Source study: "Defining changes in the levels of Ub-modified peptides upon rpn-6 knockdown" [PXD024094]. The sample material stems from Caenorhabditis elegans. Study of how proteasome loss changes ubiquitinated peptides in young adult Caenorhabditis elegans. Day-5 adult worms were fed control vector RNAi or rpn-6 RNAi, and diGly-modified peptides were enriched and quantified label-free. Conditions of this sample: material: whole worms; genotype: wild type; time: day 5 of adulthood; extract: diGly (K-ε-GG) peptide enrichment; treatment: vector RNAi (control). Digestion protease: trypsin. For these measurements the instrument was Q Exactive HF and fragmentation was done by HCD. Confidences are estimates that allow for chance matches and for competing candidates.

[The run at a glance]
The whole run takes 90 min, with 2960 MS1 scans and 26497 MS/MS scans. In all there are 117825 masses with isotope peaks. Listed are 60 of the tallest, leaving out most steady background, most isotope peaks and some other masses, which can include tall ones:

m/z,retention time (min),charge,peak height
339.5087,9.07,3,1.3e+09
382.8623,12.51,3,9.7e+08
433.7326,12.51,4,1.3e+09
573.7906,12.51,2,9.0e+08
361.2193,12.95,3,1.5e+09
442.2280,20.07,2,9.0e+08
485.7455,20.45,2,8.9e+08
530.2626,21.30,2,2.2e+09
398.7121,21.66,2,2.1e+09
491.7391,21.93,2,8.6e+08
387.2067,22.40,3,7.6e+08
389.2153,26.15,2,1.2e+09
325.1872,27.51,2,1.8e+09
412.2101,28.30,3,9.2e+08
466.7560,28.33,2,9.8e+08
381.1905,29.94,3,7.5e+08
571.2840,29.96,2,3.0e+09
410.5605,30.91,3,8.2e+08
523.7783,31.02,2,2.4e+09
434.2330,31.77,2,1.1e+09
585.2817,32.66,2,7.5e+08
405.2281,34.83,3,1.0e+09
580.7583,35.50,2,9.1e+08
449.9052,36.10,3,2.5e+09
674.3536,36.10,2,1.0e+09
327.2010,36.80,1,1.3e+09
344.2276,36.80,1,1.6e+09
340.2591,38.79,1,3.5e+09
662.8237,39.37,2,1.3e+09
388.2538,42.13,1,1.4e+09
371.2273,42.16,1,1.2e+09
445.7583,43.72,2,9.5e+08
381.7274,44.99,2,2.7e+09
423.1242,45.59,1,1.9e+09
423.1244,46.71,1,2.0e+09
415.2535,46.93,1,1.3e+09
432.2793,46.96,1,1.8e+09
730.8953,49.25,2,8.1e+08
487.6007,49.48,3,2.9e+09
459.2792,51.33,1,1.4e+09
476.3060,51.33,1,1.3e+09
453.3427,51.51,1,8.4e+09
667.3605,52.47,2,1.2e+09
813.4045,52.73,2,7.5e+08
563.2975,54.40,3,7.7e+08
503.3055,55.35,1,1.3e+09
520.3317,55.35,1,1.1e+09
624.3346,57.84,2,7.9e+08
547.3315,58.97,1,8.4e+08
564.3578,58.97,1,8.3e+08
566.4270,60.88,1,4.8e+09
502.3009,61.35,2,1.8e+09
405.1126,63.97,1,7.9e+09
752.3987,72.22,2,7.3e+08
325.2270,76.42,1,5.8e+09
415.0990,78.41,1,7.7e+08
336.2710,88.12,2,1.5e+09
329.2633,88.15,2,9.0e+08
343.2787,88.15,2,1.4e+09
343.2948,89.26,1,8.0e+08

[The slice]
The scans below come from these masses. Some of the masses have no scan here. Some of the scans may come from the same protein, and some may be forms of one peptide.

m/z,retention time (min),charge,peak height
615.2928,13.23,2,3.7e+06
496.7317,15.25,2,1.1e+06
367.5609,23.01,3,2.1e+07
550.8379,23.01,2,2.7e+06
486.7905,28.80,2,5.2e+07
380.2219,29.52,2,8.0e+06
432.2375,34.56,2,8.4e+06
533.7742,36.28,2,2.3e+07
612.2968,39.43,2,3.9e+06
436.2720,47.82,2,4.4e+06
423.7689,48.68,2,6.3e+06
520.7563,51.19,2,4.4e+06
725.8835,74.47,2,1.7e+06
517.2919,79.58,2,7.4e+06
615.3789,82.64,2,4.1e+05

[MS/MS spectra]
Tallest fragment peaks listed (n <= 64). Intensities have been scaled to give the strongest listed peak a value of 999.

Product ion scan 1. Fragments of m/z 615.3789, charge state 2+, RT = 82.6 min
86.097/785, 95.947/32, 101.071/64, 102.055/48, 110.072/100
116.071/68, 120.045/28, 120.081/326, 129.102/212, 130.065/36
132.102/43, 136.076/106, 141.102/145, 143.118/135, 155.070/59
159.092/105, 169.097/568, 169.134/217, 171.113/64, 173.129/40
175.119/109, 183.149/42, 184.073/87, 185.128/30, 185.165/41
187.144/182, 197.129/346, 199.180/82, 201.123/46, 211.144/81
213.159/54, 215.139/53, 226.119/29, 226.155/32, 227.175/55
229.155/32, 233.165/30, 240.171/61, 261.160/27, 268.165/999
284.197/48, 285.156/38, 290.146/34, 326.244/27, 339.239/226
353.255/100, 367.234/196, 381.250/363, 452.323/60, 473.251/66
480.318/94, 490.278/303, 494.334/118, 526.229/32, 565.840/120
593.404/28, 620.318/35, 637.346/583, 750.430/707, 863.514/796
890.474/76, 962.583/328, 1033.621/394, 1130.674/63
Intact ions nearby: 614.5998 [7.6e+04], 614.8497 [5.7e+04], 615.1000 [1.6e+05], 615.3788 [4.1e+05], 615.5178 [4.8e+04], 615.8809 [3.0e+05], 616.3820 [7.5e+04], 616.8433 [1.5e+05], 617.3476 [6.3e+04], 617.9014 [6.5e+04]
Putative IDs:
- VPAVLIFPAFR (confidence 0.90)
From: Dienelactone hydrolase domain-containing protein (CELE_D1022.4, Q18926)
What each peak is: 175.119 = y(1) +R, 490.278 = y(4) +PAF, 637.346 = y(5) +F, 750.430 = y(6) +I, 863.514 = y(7) +L, 962.583 = y(8) +V, 1033.621 = y(9) +A, 1130.674 = y(10) +P, 565.840 = y(10) 2+, 197.129 = b(2) +VP, 268.165 = b(3) +A, 367.234 = b(4) +V, 480.318 = b(5) +L, 593.404 = b(6) +I, 473.251 = y(4)-NH3, 620.318 = y(5)-NH3, 169.134 = a(2), 240.171 = a(3), 339.239 = a(4), 452.323 = a(5), 141.102 = PA-CO internal, 143.118 = AV-CO internal, 169.097 = PA internal, 171.113 = AV internal, 185.165 = VL-CO internal, 199.180 = LI-CO internal, 213.159 = VL internal, 227.175 = LI internal, 233.165 = IF-CO internal, 261.160 = IF internal, 284.197 = AVL internal, 326.244 = VLI internal, 381.250 = PAVL internal, 494.334 = PAVLI internal, 86.097 = L/I immonium, 120.081 = F immonium

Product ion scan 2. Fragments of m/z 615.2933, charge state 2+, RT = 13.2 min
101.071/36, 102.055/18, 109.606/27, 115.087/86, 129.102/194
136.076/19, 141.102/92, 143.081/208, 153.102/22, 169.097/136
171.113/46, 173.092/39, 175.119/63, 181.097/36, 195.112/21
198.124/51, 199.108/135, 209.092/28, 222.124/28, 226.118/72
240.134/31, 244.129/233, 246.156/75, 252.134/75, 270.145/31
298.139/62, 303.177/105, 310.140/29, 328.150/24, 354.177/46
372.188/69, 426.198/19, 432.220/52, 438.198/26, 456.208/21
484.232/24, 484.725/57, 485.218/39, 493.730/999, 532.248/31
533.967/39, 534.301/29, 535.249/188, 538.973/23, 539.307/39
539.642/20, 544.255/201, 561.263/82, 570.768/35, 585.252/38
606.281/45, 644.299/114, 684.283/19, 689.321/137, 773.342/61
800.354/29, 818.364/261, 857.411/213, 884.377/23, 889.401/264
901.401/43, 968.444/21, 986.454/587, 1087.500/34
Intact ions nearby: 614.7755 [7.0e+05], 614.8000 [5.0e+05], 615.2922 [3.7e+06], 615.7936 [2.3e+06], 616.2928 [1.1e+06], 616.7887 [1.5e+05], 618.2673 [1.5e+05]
Putative IDs:
- AATPAEQEEQR (confidence 0.99)
From: Prefoldin subunit 2 (pfd-2, Q9N5M2)
What each peak is: 175.119 = y(1) +R, 303.177 = y(2) +Q, 432.220 = y(3) +E, 561.263 = y(4) +E, 689.321 = y(5) +Q, 818.364 = y(6) +E, 889.401 = y(7) +A, 986.454 = y(8) +P, 493.730 = y(8) 2+, 1087.500 = y(9) +T, 544.255 = y(9) 2+, 143.081 = b(2) +AA, 244.129 = b(3) +T, 800.354 = y(6)-H2O, 968.444 = y(8)-H2O, 484.725 = y(8)-H2O 2+, 485.218 = y(8)-NH3 2+, 535.249 = y(9)-H2O 2+, 570.768 = y(10)-H2O 2+, 226.118 = b(3)-H2O, 115.087 = a(2), 606.281 = p-H2O 2+, 141.102 = PA-CO internal, 169.097 = PA internal, 171.113 = TP-CO internal, 173.092 = AT internal, 181.097 = TP-H2O internal, 199.108 = TP internal, 252.134 = ATP-H2O internal, 270.145 = ATP internal, 298.139 = PAE internal, 426.198 = PAEQ internal, 684.283 = PAEQEE internal, 101.071 = Q immonium, 102.055 = E immonium

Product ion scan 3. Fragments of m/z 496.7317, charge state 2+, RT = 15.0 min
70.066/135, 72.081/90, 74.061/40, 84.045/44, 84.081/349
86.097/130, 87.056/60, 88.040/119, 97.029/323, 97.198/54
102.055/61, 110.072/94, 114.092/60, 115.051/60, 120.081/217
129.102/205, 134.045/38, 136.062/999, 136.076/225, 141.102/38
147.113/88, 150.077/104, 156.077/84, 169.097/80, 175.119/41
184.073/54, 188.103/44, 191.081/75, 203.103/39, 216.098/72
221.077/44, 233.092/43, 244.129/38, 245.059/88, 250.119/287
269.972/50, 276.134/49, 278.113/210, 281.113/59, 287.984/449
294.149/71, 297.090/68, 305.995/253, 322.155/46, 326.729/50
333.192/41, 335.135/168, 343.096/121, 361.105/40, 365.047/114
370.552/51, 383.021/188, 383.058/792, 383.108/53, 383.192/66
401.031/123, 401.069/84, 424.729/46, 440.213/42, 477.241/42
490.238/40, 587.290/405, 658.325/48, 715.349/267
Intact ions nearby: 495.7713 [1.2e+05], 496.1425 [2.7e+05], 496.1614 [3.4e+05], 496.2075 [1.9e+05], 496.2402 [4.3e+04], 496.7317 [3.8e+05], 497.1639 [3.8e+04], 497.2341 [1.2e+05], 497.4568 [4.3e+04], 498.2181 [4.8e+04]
Putative IDs: unknown

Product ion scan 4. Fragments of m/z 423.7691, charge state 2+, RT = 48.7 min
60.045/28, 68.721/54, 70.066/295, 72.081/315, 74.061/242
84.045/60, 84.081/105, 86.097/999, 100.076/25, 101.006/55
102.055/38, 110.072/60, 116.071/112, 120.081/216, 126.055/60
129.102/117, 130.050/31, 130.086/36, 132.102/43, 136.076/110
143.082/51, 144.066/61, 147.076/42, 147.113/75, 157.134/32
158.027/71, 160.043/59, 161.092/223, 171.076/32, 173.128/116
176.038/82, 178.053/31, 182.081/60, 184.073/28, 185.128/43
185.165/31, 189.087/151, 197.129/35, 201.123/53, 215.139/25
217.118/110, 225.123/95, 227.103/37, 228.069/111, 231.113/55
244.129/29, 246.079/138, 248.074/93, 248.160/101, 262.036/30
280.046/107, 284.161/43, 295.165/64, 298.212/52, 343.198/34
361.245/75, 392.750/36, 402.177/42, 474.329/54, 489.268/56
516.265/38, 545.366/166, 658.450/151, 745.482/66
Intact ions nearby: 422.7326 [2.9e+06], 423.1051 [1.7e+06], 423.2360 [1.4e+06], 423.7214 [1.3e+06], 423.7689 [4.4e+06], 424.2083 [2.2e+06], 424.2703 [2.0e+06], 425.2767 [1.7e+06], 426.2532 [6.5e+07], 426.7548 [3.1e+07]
Putative IDs:
- TSLAIITK (confidence 0.99)
From: DAF-16/FOXO Controlled, germline Tumor affecting (dct-16, Q9XX57)
What each peak is: 147.113 = y(1) +K, 248.160 = y(2) +T, 361.245 = y(3) +I, 474.329 = y(4) +I, 545.366 = y(5) +A, 658.450 = y(6) +L, 745.482 = y(7) +S, 189.087 = b(2) +TS, 129.102 = y(1)-H2O, 130.086 = y(1)-NH3, 171.076 = b(2)-H2O, 284.161 = b(3)-H2O, 74.061 = a(1), 161.092 = a(2), 298.212 = LAI internal, 60.045 = S immonium, 84.081 = K-NH3 immonium, 86.097 = L/I immonium

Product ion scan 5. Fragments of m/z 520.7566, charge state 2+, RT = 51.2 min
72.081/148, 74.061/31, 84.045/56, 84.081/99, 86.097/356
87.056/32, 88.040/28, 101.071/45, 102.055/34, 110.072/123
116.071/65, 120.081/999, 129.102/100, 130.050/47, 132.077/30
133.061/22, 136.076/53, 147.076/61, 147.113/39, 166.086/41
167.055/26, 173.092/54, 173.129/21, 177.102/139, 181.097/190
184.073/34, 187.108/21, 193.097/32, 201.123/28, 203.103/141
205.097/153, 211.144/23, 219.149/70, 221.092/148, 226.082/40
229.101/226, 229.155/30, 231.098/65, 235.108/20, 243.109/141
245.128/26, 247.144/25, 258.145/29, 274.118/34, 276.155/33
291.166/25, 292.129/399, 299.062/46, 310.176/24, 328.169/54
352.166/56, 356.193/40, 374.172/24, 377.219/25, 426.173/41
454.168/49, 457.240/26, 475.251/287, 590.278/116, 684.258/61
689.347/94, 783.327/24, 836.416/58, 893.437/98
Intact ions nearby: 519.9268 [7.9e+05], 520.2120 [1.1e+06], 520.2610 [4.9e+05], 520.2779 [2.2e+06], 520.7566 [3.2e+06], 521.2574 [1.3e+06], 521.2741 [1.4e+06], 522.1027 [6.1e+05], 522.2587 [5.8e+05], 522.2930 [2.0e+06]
Putative IDs:
- FGFVDPSGSK (confidence 0.99)
From: MSP domain-containing protein (msd-2, G5EEJ7) (or a close relative)
What each peak is: 147.113 = y(1) +K, 291.166 = y(3) +GS, 475.251 = y(5) +PS, 590.278 = y(6) +D, 689.347 = y(7) +V, 836.416 = y(8) +F, 893.437 = y(9) +G, 205.097 = b(2) +FG, 352.166 = b(3) +F, 129.102 = y(1)-H2O, 457.240 = y(5)-H2O, 177.102 = a(2), 72.081 = V immonium, 84.081 = K-NH3 immonium, 88.040 = D immonium, 120.081 = F immonium

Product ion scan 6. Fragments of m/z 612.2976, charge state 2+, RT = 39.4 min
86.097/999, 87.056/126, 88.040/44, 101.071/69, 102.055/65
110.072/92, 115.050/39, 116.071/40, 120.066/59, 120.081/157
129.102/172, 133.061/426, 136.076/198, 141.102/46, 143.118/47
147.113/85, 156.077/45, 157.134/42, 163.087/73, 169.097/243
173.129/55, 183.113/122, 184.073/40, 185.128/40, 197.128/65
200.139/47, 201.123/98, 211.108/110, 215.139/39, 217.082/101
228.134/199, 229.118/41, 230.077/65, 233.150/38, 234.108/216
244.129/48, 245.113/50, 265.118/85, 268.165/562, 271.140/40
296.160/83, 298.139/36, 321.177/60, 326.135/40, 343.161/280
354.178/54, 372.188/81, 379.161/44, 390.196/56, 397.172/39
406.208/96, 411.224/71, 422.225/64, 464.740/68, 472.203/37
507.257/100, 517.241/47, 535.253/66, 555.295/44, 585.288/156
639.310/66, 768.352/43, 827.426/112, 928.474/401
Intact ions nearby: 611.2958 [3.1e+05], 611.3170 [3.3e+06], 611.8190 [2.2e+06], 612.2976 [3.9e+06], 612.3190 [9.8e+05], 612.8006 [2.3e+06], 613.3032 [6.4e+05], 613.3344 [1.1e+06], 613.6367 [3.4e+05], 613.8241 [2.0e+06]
Putative IDs:
- LNDLEK[+114.0429]YTN (confidence 0.99)
From: Ribosomal Protein, Small subunit (rps-15a, O17218)
What each peak is: 133.061 = y(1) +N, 234.108 = y(2) +T, 397.172 = y(3) +Y, 639.310 = y(4) +K[+114.0429], 768.352 = y(5) +E, 228.134 = b(2) +LN, 343.161 = b(3) +D, 585.288 = b(5) +LE, 827.426 = b(6) +K[+114.0429], 115.050 = y(1)-H2O, 217.082 = y(2)-NH3, 379.161 = y(3)-H2O, 211.108 = b(2)-NH3, 326.135 = b(3)-NH3, 200.139 = a(2), 201.123 = DL-CO internal, 229.118 = DL internal, 230.077 = ND internal, 265.118 = YT internal, 354.178 = EK[+114.0429]-H2O internal, 372.188 = EK[+114.0429] internal, 406.208 = K[+114.0429]Y internal, 472.203 = NDLE internal, 507.257 = K[+114.0429]YT internal, 517.241 = EK[+114.0429]Y-H2O internal, 535.253 = EK[+114.0429]Y internal, 86.097 = L/I immonium, 87.056 = N immonium, 88.040 = D immonium, 102.055 = E immonium, 136.076 = Y immonium

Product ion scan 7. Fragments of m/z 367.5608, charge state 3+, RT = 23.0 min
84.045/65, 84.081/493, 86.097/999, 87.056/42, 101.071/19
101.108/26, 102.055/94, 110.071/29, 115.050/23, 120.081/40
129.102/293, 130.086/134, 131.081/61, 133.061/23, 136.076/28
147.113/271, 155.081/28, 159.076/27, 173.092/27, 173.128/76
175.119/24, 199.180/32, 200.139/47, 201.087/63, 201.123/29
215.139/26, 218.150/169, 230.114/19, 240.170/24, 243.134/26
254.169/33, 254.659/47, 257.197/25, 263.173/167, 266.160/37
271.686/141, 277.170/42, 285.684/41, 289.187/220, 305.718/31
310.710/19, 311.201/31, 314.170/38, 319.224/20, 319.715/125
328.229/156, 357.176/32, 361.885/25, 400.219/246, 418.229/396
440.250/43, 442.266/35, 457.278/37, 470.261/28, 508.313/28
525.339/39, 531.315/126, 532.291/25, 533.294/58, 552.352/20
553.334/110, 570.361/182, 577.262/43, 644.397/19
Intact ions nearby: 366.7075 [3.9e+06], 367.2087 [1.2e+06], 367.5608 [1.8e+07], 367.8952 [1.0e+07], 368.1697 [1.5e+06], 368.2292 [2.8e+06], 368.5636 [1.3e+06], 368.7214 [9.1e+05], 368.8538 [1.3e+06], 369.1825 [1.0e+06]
Putative IDs:
- KKAELIEAAK (confidence 0.99)
From: DAF-16/FOXO Controlled, germline Tumor affecting (dct-16, Q9XX57)
What each peak is: 147.113 = y(1) +K, 218.150 = y(2) +A, 289.187 = y(3) +A, 418.229 = y(4) +E, 531.315 = y(5) +I, 266.160 = y(5) 2+, 644.397 = y(6) +L, 257.197 = b(2) +KK, 129.102 = b(2) 2+, 457.278 = b(4) +AE, 570.361 = b(5) +L, 285.684 = b(5) 2+, 442.266 = b(8) 2+ +IEA, 130.086 = y(1)-NH3, 200.139 = y(2)-H2O, 201.123 = y(2)-NH3, 400.219 = y(4)-H2O, 240.170 = b(2)-NH3, 440.250 = b(4)-NH3, 552.352 = b(5)-H2O, 553.334 = b(5)-NH3, 277.170 = b(5)-NH3 2+, 101.108 = a(1), 361.885 = p-NH3 3+, 173.092 = AE-CO internal, 201.087 = AE internal, 215.139 = EL-CO internal, 243.134 = EL internal, 314.170 = AEL internal, 84.045 = E-H2O immonium, 84.081 = K-NH3 immonium, 86.097 = L/I immonium, 102.055 = E immonium

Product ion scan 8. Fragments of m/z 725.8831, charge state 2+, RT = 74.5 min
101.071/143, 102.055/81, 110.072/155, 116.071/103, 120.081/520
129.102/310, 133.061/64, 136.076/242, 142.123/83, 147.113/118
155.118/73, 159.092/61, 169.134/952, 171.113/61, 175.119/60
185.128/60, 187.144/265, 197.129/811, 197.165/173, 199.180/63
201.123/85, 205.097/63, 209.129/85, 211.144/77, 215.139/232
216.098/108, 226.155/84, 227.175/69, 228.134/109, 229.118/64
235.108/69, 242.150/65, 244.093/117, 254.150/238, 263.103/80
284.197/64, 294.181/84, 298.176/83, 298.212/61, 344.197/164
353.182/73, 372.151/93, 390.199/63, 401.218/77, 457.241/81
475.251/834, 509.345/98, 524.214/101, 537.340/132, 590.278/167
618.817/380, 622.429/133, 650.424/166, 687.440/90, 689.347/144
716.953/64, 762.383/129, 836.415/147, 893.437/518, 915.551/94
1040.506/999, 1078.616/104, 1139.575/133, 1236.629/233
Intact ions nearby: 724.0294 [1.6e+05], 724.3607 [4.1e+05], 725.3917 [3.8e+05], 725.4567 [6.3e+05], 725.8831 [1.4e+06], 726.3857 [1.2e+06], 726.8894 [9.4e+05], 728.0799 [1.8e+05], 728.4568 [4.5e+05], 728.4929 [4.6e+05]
Relative to scan 5, this peptide measures about 410.25 Da heavier. The peaks in common include scan 5's y(1), y(5), y(6), y(7), y(8) and y(9).
Putative IDs:
- ITPVFGFVDPSGSK (confidence 0.99)
From: MSP domain-containing protein (msd-2, G5EEJ7)
What each peak is: 147.113 = y(1) +K, 475.251 = y(5), 590.278 = y(6) +D, 689.347 = y(7) +V, 836.415 = y(8) +F, 893.437 = y(9) +G, 1040.506 = y(10) +F, 1139.575 = y(11) +V, 1236.629 = y(12) +P, 618.817 = y(12) 2+, 215.139 = b(2) +IT, 129.102 = y(1)-H2O, 457.241 = y(5)-H2O, 197.129 = b(2)-H2O, 294.181 = b(3)-H2O, 187.144 = a(2), 284.197 = a(3), 205.097 = FG internal, 298.176 = TPV internal, 344.197 = PVF internal, 401.218 = PVFG internal, 120.081 = F immonium

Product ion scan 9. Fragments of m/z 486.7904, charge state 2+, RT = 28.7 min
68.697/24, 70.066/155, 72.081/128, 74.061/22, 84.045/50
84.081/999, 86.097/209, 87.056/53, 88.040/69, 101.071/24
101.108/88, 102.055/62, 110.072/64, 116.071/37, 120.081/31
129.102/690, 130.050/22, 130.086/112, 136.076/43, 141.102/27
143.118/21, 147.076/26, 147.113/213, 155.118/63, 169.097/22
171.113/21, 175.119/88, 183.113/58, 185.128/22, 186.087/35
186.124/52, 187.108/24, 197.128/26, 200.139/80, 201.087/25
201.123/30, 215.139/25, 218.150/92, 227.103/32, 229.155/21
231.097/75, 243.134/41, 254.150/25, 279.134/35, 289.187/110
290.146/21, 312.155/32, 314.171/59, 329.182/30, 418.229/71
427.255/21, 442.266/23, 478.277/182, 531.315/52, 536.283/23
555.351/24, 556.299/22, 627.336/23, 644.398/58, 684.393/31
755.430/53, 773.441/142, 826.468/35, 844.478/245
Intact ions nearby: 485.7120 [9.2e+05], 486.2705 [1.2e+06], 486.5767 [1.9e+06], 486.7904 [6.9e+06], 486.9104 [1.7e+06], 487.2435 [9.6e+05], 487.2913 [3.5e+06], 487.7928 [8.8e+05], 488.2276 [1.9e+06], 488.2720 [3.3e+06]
Compared with scan 7, this peptide measures about 128.09 Da lighter. Recurring here: that scan's y(1), y(2), y(3), y(4), y(5) and y(6). Moved by the same mass: scan 7's b(4) to 329.182 (b(3) here), b(5) to 442.266 (b(4) here).
Putative IDs:
- KAELIEAAK (confidence 0.99)
From: DAF-16/FOXO Controlled, germline Tumor affecting (dct-16, Q9XX57)
What each peak is: 147.113 = y(1) +K, 218.150 = y(2) +A, 289.187 = y(3) +A, 418.229 = y(4) +E, 531.315 = y(5) +I, 644.398 = y(6) +L, 773.441 = y(7) +E, 844.478 = y(8) +A, 200.139 = b(2) +KA, 329.182 = b(3) +E, 442.266 = b(4) +L, 555.351 = b(5) +I, 684.393 = b(6) +E, 755.430 = b(7) +A, 826.468 = b(8) +A, 129.102 = y(1)-H2O, 130.086 = y(1)-NH3, 201.123 = y(2)-NH3, 183.113 = b(2)-NH3, 312.155 = b(3)-NH3, 101.108 = a(1), 478.277 = p-NH3 2+, 314.171 = AEL internal, 427.255 = AELI internal, 84.045 = E-H2O immonium, 84.081 = K-NH3 immonium, 86.097 = L/I immonium, 102.055 = E immonium

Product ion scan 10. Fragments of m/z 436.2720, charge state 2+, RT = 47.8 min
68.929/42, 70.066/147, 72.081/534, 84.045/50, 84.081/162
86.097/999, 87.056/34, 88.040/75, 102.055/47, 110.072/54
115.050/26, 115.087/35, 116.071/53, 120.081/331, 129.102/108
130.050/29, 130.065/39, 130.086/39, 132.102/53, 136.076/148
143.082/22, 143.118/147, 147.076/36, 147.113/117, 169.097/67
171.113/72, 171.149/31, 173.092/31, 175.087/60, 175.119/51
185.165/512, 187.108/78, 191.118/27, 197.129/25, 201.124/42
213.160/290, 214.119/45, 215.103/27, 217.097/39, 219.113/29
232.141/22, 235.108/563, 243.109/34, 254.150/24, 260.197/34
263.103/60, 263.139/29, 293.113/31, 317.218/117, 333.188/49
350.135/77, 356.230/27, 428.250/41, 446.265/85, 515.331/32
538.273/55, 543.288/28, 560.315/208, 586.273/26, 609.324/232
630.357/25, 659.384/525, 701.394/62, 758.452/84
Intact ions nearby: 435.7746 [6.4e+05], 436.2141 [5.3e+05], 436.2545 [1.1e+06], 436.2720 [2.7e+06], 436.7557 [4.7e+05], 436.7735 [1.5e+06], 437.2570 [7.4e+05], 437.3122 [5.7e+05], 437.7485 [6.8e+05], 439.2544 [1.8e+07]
Putative IDs:
- IVVNLTGR (confidence 0.99)
From: Ribosomal Protein, Small subunit (rps-15a, O17218)
What each peak is: 175.119 = y(1) +R, 232.141 = y(2) +G, 333.188 = y(3) +T, 560.315 = y(5) +NL, 659.384 = y(6) +V, 758.452 = y(7) +V, 213.160 = b(2) +IV, 543.288 = y(5)-NH3, 185.165 = a(2), 214.119 = VN internal, 428.250 = VNLT internal, 72.081 = V immonium, 86.097 = L/I immonium, 87.056 = N immonium

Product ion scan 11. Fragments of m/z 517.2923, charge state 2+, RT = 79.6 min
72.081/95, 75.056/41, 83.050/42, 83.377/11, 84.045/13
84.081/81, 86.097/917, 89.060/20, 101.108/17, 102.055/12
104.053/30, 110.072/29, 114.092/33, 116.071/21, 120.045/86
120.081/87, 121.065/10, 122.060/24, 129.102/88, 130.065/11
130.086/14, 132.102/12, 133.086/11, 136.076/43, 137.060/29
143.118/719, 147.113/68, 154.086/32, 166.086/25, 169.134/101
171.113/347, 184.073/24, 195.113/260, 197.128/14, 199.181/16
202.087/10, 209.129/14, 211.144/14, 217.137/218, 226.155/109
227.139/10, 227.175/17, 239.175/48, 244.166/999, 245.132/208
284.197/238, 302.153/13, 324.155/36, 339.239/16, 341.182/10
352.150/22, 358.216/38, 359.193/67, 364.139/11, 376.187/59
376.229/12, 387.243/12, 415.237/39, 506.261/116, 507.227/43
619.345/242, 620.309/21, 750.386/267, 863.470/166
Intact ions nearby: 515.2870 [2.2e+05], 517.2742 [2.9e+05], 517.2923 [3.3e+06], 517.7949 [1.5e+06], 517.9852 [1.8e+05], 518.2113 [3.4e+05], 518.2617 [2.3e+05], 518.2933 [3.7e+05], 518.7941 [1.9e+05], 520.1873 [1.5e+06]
Putative IDs:
- GILMIFDPK (confidence 0.99)
From: Secreted protein (perm-2, O44145)
What each peak is: 147.113 = y(1) +K, 244.166 = y(2) +P, 359.193 = y(3) +D, 506.261 = y(4) +F, 619.345 = y(5) +I, 750.386 = y(6) +M, 863.470 = y(7) +L, 171.113 = b(2) +GI, 284.197 = b(3) +L, 415.237 = b(4) +M, 129.102 = y(1)-H2O, 130.086 = y(1)-NH3, 226.155 = y(2)-H2O, 227.139 = y(2)-NH3, 341.182 = y(3)-H2O, 143.118 = a(2), 387.243 = a(4), 199.181 = IL-CO internal, 217.137 = LM-CO internal, 227.175 = IL internal, 245.132 = LM internal, 358.216 = ILM internal, 376.187 = IFD internal, 507.227 = MIFD internal, 84.081 = K-NH3 immonium, 86.097 = L/I immonium, 101.108 = K immonium, 104.053 = M immonium, 120.081 = F immonium

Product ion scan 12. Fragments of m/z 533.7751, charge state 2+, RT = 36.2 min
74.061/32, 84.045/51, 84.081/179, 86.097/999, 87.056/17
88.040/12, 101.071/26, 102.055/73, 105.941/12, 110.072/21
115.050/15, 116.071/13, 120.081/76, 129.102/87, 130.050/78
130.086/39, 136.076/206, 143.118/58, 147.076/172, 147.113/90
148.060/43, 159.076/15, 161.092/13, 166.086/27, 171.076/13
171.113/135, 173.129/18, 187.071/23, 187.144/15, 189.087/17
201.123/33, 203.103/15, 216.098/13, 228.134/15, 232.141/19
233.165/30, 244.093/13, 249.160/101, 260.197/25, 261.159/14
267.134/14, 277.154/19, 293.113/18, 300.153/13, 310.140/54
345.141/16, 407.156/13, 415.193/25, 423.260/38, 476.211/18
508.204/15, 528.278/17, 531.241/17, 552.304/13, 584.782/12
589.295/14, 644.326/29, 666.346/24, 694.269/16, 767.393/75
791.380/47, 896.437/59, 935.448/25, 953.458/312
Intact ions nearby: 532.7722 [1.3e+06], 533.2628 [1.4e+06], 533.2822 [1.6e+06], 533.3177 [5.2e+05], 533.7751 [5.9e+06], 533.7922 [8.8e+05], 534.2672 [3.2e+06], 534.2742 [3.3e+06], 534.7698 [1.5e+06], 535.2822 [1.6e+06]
Putative IDs:
- IGETNEYIK (confidence 0.99)
From: DAF-16/FOXO Controlled, germline Tumor affecting (dct-16, Q9XX57)
What each peak is: 147.113 = y(1) +K, 260.197 = y(2) +I, 423.260 = y(3) +Y, 552.304 = y(4) +E, 666.346 = y(5) +N, 767.393 = y(6) +T, 896.437 = y(7) +E, 953.458 = y(8) +G, 171.113 = b(2) +IG, 300.153 = b(3) +E, 129.102 = y(1)-H2O, 130.086 = y(1)-NH3, 935.448 = y(8)-H2O, 143.118 = a(2), 159.076 = GE-CO internal, 187.071 = GE internal, 216.098 = TN internal, 244.093 = NE internal, 249.160 = YI-CO internal, 277.154 = YI internal, 293.113 = EY internal, 345.141 = ETN internal, 407.156 = NEY internal, 508.204 = TNEY internal, 74.061 = T immonium, 84.045 = E-H2O immonium, 84.081 = K-NH3 immonium, 86.097 = L/I immonium, 87.056 = N immonium, 102.055 = E immonium, 136.076 = Y immonium

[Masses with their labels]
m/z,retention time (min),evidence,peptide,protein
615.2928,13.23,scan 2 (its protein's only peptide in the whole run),AATPAEQEEQR,pfd-2 (rests on one peptide)
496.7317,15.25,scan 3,unassigned,-
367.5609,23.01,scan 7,KKAELIEAAK,dct-16
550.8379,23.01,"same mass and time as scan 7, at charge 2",KKAELIEAAK,dct-16
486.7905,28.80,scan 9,KAELIEAAK,dct-16
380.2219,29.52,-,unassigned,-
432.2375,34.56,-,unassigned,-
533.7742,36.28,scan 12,IGETNEYIK,dct-16
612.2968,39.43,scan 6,LNDLEK[+114.0429]YTN,rps-15a
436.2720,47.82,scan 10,IVVNLTGR,rps-15a
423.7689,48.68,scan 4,TSLAIITK,dct-16
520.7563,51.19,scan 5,FGFVDPSGSK,msd-2 (or a close relative)
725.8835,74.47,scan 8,ITPVFGFVDPSGSK,msd-2
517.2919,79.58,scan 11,GILMIFDPK,perm-2
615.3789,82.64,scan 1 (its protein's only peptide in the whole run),VPAVLIFPAFR,Dienelactone hydrolase domain-containing protein (Q18926) (rests on one peptide)

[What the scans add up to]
- Scans 4, 7, 9 and 12: 4 peptides of DAF-16/FOXO Controlled, germline Tumor affecting (dct-16, Q9XX57). These scans cover residues 45-52, 54-62 and 79-88 of its 90 residues.
- Scans 5 and 8: 2 peptides of MSP domain-containing protein (msd-2, G5EEJ7). These scans cover residues 45-58 of its 109 residues. 1 of the peptides could also come from a close relative.
- Scans 6 and 10: 2 peptides of Ribosomal Protein, Small subunit (rps-15a, O17218). These scans cover residues 61-68 and 83-91 of its 130 residues.